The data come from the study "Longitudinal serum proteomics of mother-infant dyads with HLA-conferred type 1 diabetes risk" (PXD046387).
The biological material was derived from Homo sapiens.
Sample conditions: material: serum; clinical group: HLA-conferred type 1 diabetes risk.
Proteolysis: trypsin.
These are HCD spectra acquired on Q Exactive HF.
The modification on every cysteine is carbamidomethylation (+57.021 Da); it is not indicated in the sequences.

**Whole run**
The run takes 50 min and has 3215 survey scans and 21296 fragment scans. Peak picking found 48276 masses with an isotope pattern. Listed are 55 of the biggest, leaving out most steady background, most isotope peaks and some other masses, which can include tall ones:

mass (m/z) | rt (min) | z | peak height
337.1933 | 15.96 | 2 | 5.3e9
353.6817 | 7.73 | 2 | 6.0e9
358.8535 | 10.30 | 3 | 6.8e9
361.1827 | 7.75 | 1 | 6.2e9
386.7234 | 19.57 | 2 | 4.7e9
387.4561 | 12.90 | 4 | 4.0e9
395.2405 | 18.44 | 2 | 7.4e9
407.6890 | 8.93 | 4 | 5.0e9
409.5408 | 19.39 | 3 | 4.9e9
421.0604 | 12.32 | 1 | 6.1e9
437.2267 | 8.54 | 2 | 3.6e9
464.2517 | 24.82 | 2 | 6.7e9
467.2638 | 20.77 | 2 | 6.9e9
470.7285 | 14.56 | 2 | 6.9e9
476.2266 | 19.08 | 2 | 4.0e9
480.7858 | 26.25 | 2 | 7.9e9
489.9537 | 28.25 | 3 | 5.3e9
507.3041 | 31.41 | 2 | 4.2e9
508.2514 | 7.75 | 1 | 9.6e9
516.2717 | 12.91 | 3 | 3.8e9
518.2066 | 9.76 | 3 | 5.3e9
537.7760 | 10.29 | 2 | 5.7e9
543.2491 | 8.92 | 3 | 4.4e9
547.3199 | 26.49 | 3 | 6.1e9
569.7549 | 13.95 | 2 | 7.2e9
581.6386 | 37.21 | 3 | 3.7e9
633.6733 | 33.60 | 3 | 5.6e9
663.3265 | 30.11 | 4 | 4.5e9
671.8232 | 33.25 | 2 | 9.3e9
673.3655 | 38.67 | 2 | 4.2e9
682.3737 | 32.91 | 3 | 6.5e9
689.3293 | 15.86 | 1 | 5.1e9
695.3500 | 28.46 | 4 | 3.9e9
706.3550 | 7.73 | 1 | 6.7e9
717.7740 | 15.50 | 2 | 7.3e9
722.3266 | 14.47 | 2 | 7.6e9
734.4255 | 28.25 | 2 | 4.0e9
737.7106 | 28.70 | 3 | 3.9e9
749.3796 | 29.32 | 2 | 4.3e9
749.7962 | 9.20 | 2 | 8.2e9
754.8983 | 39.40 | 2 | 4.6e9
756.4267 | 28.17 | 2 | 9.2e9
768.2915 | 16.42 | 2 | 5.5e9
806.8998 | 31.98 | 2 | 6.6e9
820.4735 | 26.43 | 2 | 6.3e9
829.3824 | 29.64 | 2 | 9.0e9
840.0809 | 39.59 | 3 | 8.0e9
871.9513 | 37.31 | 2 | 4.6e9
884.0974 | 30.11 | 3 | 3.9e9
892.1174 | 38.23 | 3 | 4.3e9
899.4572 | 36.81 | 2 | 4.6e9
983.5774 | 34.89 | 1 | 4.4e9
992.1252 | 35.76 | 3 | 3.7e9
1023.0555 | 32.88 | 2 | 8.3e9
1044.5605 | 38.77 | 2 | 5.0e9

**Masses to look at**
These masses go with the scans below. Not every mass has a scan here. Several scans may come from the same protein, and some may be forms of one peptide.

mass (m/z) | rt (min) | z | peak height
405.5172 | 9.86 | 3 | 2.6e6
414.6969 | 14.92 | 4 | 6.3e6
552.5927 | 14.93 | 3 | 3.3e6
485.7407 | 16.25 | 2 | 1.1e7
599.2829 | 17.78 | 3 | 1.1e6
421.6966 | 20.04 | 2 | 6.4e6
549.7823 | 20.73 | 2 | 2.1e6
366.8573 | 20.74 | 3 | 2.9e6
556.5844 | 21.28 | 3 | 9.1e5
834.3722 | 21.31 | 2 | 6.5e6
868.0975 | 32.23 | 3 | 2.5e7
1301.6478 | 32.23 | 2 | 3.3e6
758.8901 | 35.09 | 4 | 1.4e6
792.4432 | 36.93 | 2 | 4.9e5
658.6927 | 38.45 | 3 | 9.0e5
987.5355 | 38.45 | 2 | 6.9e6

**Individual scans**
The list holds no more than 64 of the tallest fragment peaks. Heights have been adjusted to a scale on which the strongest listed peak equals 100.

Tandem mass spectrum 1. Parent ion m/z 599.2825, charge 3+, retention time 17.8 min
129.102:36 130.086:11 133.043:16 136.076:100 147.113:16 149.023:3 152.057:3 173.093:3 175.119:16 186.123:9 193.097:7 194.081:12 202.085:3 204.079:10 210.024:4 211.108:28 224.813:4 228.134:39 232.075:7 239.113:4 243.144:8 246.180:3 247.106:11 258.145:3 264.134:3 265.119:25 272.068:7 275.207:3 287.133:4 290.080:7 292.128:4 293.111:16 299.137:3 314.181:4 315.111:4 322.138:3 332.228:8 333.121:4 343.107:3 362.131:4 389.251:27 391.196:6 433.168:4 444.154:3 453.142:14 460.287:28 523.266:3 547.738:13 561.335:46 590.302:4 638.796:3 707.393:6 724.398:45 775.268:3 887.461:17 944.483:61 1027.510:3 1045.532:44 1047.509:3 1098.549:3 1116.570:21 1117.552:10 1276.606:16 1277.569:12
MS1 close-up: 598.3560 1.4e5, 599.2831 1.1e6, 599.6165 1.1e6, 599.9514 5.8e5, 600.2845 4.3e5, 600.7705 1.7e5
Marked peaks:
ion	m/z
y_1	147.113
y_2	275.207
y_3	332.228
y_4	389.251
y_5	460.287
y_6	561.335
y_7	724.398
y_8	887.461
y_9	944.483
y_10	1045.532
y_10++	523.266
y_11	1116.570
y_12	1276.606
y_12++	638.796
b_2	228.134
b_3	391.196
y_1-H2O	129.102
y_1-NH3	130.086
y_11-H2O	1098.549
b_2-NH3	211.108
int. AT	173.093
int. GK	186.123
int. CA-CO	204.079
int. CA	232.075
int. GGK	243.144
int. YT-H2O	247.106
int. QY-CO	264.134
int. YT	265.119
int. EC-H2O	272.068
int. TAGG	287.133
int. EC	290.080
int. QY	292.128
int. YE	293.111
int. AGGK	314.181
int. CAT-H2O	315.111
int. TGY	322.138
int. CAT	333.121
int. YEC	453.142
imm C(cam)	133.043
imm Y	136.076
Interpretation: VQYECATGYYTAGGKK
Chance of being right: 0.99

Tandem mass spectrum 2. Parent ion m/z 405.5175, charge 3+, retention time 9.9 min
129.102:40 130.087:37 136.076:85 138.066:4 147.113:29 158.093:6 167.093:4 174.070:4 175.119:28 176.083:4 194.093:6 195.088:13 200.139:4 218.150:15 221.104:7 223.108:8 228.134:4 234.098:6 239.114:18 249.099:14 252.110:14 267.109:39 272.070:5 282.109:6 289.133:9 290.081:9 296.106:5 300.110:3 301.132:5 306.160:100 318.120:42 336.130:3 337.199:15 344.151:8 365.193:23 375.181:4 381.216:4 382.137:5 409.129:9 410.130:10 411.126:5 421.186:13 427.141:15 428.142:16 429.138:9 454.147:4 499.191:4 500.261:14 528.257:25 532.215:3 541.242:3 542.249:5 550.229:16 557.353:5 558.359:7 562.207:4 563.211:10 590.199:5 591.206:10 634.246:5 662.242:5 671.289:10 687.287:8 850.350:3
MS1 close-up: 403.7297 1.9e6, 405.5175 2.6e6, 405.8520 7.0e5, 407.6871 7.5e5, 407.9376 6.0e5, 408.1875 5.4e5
Marked peaks:
ion	m/z
y_1	175.119
y_2	306.160
y_3	421.186
y_4	550.229
y_5	687.287
y_5++	344.151
y_6	850.350
b_2	195.088
b_3	252.110
b_4	365.193
b_5	528.257
y_1-NH3	158.093
y_2-NH3	289.133
y_4-H2O	532.215
b_3-H2O	234.098
a_2	167.093
a_4	337.199
a_5	500.261
int. GGL	228.134
int. HE-CO	239.114
int. HE-H2O	249.099
int. HE	267.109
int. YH	301.132
int. HEN(deam)	382.137
imm Y	136.076
Interpretation: HGGLYHEN(deam)MR
Chance of being right: 0.99

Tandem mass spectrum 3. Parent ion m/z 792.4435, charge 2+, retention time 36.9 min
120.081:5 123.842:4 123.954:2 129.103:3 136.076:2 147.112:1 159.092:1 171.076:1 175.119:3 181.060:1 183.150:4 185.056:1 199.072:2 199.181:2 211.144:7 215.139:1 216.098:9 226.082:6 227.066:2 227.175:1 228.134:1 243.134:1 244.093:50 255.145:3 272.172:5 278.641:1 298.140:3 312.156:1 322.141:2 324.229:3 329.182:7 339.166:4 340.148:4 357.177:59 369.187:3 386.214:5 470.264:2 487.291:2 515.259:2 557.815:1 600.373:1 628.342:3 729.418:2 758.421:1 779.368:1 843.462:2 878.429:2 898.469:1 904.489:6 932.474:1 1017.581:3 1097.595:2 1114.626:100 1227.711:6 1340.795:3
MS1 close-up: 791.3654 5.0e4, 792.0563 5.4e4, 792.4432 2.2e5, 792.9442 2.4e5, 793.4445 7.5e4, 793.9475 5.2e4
Marked peaks:
ion	m/z
y_1	175.119
y_2	272.172
y_3	386.214
y_4	515.259
y_5	628.342
y_7	904.489
y_8	1017.581
y_9	1114.626
y_9++	557.815
y_10	1227.711
y_11	1340.795
b_2	244.093
b_3	357.177
b_4	470.264
y_2-NH3	255.145
y_3-NH3	369.187
y_9-NH3	1097.595
b_2-H2O	226.082
b_2-NH3	227.066
b_3-H2O	339.166
b_3-NH3	340.148
a_2	216.098
a_3	329.182
int. IP-CO	183.150
int. LI-CO	199.181
int. IP	211.144
int. EL-CO	215.139
int. LI	227.175
int. EL	243.134
int. LIP	324.229
int. PLIY	487.291
int. PLIYL	600.373
int. PLIYLE	729.418
imm Y	136.076
Interpretation: NELIPLIYLENPR
Chance of being right: 0.99

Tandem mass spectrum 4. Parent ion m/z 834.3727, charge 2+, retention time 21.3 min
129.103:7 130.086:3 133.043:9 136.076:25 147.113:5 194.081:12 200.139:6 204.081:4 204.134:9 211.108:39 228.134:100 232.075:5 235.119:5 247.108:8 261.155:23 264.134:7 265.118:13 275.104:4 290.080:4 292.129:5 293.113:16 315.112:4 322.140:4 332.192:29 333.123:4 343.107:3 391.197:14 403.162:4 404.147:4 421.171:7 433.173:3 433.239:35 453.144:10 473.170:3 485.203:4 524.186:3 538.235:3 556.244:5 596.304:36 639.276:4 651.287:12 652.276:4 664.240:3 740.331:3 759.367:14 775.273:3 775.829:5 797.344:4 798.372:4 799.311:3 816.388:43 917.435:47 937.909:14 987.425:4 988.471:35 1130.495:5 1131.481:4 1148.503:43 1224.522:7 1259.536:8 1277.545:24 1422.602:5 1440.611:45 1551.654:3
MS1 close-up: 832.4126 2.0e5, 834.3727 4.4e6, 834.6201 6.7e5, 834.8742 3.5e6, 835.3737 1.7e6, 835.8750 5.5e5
Against scan 1, the neutral mass is about 128.09 Da lighter. The peaks in common include scan 1's b_2, b_3 and y_1. Shifted by that mass: scan 1's y_3 to 204.134 (y_2 here), y_4 to 261.155 (y_3 here), y_5 to 332.192 (y_4 here), y_6 to 433.239 (y_5 here), y_7 to 596.304 (y_6 here).
Marked peaks:
ion	m/z
y_1	147.113
y_2	204.134
y_3	261.155
y_4	332.192
y_5	433.239
y_6	596.304
y_7	759.367
y_8	816.388
y_9	917.435
y_10	988.471
y_11	1148.503
y_12	1277.545
y_12++	639.276
y_13	1440.611
b_2	228.134
b_3	391.197
y_1-H2O	129.103
y_1-NH3	130.086
y_8-H2O	798.372
y_11-H2O	1130.495
y_11-NH3	1131.481
y_12-H2O	1259.536
y_13-H2O	1422.602
y_14-H2O++	775.829
b_2-NH3	211.108
a_2	200.139
int. CA-CO	204.081
int. CA	232.075
int. YT-H2O	247.108
int. QY-CO	264.134
int. YT	265.118
int. YE-H2O	275.104
int. EC	290.080
int. QY	292.129
int. YE	293.113
int. CAT-H2O	315.112
int. TGY	322.140
int. CAT	333.123
int. QYE-H2O	403.162
int. QYE	421.171
int. YEC	453.144
int. TGYY	485.203
imm C(cam)	133.043
imm Y	136.076
Interpretation: VQYECATGYYTAGGK
Chance of being right: 0.99

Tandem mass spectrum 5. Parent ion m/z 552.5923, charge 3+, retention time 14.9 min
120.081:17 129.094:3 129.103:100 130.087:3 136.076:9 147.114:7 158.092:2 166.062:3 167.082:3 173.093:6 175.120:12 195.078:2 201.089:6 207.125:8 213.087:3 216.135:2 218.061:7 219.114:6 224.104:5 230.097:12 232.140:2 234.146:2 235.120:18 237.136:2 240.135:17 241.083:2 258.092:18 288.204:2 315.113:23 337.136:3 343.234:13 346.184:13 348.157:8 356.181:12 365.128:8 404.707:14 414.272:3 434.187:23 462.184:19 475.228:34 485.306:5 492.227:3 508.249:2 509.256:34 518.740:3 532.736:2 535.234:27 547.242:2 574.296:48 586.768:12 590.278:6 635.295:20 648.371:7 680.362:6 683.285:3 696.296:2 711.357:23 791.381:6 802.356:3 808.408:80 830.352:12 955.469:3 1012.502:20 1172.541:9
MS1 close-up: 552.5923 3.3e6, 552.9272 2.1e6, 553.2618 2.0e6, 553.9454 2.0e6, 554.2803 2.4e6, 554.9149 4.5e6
Marked peaks:
ion	m/z
y_1	175.120
y_2	232.140
y_3	346.184
y_4	475.228
y_5	574.296
y_6	711.357
y_6++	356.181
y_7	808.408
y_7++	404.707
y_8	955.469
y_9	1012.502
y_10	1172.541
y_10++	586.768
y_11++	635.295
y_1-NH3	158.092
y_7-NH3	791.381
b_2-H2O	241.083
b_6-H2O	683.285
b_7-H2O	830.352
b_9-H2O++	532.736
int. PH-CO	207.125
int. CG	218.061
int. PC-CO	230.097
int. PH	235.120
int. HV	237.136
int. PC	258.092
int. PCG	315.113
int. CGF	365.128
int. PCGF	462.184
int. PCGFPH	696.296
imm F	120.081
Interpretation: EEKPCGFPHVENGR
Chance of being right: 0.99

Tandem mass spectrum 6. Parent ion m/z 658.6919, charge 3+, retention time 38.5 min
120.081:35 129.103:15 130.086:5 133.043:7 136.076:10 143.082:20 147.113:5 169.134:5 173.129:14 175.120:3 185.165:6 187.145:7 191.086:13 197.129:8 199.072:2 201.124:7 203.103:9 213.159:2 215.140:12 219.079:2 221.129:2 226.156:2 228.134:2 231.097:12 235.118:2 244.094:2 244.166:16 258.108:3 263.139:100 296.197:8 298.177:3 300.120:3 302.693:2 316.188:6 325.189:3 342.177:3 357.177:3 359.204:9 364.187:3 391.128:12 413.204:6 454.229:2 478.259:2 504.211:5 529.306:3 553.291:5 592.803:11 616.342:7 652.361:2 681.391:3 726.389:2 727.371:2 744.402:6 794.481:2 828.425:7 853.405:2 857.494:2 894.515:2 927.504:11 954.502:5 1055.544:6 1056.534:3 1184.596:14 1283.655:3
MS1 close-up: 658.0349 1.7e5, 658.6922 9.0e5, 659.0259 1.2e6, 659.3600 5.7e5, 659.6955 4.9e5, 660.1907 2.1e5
Marked peaks:
ion	m/z
y_2	263.139
y_3	364.187
b_2	231.097
b_3	391.128
b_4	504.211
b_7	828.425
b_8	927.504
b_9	1055.544
b_10	1184.596
b_10++	592.803
b_11	1283.655
a_2	203.103
int. PV-CO	169.134
int. VL-CO	185.165
int. LT-CO	187.145
int. PV	197.129
int. VL	213.159
int. LT	215.140
int. KP	226.156
int. VQ	228.134
int. QE	258.108
int. PVV	296.197
int. TIT-H2O	298.177
int. TIT	316.188
int. VQE	357.177
int. PVVQEV	652.361
imm F	120.081
imm C(cam)	133.043
Interpretation: TECIKPVVQEVLTITPF
Chance of being right: 0.99

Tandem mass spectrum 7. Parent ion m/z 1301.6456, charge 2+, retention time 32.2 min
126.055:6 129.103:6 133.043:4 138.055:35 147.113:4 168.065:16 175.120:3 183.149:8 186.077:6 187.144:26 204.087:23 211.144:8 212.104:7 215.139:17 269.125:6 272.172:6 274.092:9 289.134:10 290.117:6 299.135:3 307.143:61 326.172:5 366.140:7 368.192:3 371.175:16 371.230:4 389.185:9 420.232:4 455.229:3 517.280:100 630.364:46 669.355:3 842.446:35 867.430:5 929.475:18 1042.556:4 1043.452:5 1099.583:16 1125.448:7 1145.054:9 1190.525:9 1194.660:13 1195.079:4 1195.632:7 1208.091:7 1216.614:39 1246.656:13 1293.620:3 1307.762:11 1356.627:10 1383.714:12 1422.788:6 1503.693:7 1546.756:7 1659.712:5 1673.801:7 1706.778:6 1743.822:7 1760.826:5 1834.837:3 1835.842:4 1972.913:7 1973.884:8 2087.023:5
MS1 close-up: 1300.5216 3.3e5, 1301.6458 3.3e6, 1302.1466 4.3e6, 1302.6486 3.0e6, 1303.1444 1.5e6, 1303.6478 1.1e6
Marked peaks:
ion	m/z
y_1	147.113
y_2	307.143
y_3	420.232
y_4	517.280
y_5	630.364
y_7	842.446
y_8	929.475
y_9	1042.556
y_10	1099.583
y_11	1246.656
y_12	1383.714
y_13	1546.756
y_14	1706.778
y_15	1834.837
y_20++	1145.054
b_2	215.139
b_4	371.230
b_7	669.355
b_12	1356.627
b_13	1503.693
b_15	1673.801
b_16	1760.826
b_18	1972.913
y_1-H2O	129.103
y_2-H2O	289.134
y_2-NH3	290.117
b_16-NH3	1743.822
a_2	187.144
int. LP-CO	183.149
int. LP	211.144
int. PN	212.104
int. GPN	269.125
int. PNS	299.135
int. PDL	326.172
int. VGPN	368.192
int. PIC	371.175
imm C(cam)	133.043
y_15 isotope	1835.842
Interpretation: TIVGPNSVQCYHFGLSPDLPICK
Chance of being right: 0.99

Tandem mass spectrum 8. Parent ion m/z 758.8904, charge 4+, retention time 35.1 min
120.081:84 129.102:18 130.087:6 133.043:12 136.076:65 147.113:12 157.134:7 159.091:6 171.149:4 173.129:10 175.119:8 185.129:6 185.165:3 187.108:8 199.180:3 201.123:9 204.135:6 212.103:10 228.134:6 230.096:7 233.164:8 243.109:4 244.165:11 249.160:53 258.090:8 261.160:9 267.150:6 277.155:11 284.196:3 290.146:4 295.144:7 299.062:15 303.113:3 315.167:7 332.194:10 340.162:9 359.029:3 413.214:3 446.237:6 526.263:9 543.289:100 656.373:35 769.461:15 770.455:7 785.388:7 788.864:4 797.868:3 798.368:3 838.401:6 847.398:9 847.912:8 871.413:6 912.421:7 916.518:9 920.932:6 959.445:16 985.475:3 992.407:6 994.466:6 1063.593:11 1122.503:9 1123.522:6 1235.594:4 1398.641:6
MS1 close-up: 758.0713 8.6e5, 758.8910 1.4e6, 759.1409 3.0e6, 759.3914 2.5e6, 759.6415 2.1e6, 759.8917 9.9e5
Marked peaks:
ion	m/z
y_1	147.113
y_2	204.135
y_3	332.194
y_4	446.237
y_5	543.289
y_6	656.373
y_7	769.461
y_8	916.518
y_9	1063.593
b_2	277.155
b_10	1235.594
b_11	1398.641
b_17++	985.475
y_1-H2O	129.102
y_1-NH3	130.087
y_2-NH3	187.108
y_3-NH3	315.167
y_5-NH3	526.263
a_2	249.160
int. TV-CO	173.129
int. TV	201.123
int. PN	212.103
int. PC-CO	230.096
int. FI-CO	233.164
int. NQ	243.109
int. PC	258.090
int. FI	261.160
int. FF-CO	267.150
int. FF	295.144
int. PNQ	340.162
imm F	120.081
imm C(cam)	133.043
imm Y	136.076
Interpretation: YLPCSVLRMDYKGDATVFFILPNQGK
Chance of being right: 0.90

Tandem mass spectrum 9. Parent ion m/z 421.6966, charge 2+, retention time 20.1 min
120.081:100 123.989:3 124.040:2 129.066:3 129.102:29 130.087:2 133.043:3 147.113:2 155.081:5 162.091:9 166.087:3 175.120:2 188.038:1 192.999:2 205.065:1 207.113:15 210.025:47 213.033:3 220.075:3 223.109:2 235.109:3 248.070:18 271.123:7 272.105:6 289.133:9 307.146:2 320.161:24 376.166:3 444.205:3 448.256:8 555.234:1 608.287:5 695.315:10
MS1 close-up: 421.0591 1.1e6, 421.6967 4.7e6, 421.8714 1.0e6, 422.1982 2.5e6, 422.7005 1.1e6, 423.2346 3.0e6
Marked peaks:
ion	m/z
y_1	166.087
y_2	223.109
y_3	320.161
y_4	448.256
y_5	608.287
y_6	695.315
b_2	235.109
a_2	207.113
int. PG	155.081
int. SC-CO	220.075
int. SC	248.070
int. CK	289.133
int. SCK	376.166
imm F	120.081
imm C(cam)	133.043
Interpretation: FSCKPGF
Chance of being right: 0.99

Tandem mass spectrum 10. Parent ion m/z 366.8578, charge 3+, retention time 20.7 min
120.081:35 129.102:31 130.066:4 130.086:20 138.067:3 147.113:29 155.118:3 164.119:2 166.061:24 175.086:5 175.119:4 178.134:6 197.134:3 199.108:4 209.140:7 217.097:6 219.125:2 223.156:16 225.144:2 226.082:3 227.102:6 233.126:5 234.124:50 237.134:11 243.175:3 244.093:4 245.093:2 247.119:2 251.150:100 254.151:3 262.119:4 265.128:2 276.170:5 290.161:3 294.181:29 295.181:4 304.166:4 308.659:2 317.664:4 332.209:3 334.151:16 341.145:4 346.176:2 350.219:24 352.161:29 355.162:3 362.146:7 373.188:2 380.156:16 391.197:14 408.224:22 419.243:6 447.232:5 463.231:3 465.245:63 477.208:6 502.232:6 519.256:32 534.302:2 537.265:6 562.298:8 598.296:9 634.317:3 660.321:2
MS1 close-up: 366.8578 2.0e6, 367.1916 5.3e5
Marked peaks:
ion	m/z
y_1	147.113
y_2	294.181
y_3	408.224
y_4	537.265
y_5	634.317
y_5++	317.664
b_2	251.150
b_3	350.219
b_4	465.245
b_4++	233.126
b_5	562.298
b_6++	346.176
y_1-H2O	129.102
y_1-NH3	130.086
y_2-H2O	276.170
y_3-NH3	391.197
y_4-H2O	519.256
y_5-H2O++	308.659
b_3-H2O	332.209
b_4-H2O	447.232
a_2	223.156
a_5	534.302
int. PE-CO	199.108
int. HV-CO	209.140
int. EN-H2O	226.082
int. PE	227.102
int. NF-CO	234.124
int. HV	237.134
int. EN	244.093
int. NF	262.119
int. PEN	341.145
int. HVD	352.161
imm F	120.081
Interpretation: LHVDPENFK
Chance of being right: 0.99

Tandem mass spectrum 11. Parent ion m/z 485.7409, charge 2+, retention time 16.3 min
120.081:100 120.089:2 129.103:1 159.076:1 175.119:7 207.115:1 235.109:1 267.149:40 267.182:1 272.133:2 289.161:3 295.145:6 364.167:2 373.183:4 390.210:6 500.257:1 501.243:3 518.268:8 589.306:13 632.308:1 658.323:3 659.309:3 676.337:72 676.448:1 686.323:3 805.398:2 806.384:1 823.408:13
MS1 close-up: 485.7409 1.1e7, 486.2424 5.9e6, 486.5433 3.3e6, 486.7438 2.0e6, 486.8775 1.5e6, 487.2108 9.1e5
Marked peaks:
ion	m/z
y_1	175.119
y_2	289.161
y_3	390.210
y_4	518.268
y_5	589.306
y_6	676.337
y_7	823.408
b_2	295.145
y_2-NH3	272.133
y_3-NH3	373.183
y_4-H2O	500.257
y_4-NH3	501.243
y_6-H2O	658.323
y_6-NH3	659.309
y_7-H2O	805.398
y_7-NH3	806.384
b_3-H2O	364.167
a_2	267.149
int. SA	159.076
int. FS-CO	207.115
int. FS	235.109
imm F	120.081
Interpretation: FFSAQTNR
Chance of being right: 0.99

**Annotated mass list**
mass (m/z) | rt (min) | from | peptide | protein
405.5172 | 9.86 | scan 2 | HGGLYHEN(deam)MR | CFH
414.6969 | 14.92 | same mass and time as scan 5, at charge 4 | EEKPCGFPHVENGR | F13B
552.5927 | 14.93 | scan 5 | EEKPCGFPHVENGR | F13B
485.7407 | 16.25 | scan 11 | FFSAQTNR | SERPINA4
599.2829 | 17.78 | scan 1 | VQYECATGYYTAGGKK | F13B
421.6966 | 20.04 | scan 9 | FSCKPGF | CFH
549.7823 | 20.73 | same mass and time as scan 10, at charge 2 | LHVDPENFK | HBG2 (or a close relative)
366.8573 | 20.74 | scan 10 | LHVDPENFK | HBG2 (or a close relative)
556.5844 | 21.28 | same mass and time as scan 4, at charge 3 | VQYECATGYYTAGGK | F13B
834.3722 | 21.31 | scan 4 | VQYECATGYYTAGGK | F13B
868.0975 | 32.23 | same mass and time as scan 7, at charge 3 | TIVGPNSVQCYHFGLSPDLPICK | CFH
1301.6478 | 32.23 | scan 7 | TIVGPNSVQCYHFGLSPDLPICK | CFH
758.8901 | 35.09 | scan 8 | YLPCSVLRMDYKGDATVFFILPNQGK | SERPINA4
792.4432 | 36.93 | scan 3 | NELIPLIYLENPR | PZP
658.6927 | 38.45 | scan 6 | TECIKPVVQEVLTITPF | C6
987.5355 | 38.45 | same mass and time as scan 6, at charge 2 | TECIKPVVQEVLTITPF | C6

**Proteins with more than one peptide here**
- Scans 1, 4 and 5: 3 peptides of Coagulation factor XIII B chain (F13B, P05160). These scans cover residues 21-34 and 176-191 of its 661 residues.
- Scans 2, 7 and 9: 3 peptides of Complement factor H (CFH, P08603). These scans cover residues 332-341 and 595-624 of its 1231 residues.
- Scans 8 and 11: 2 peptides of Kallistatin (SERPINA4, P29622). These scans cover residues 260-285 and 387-394 of its 427 residues.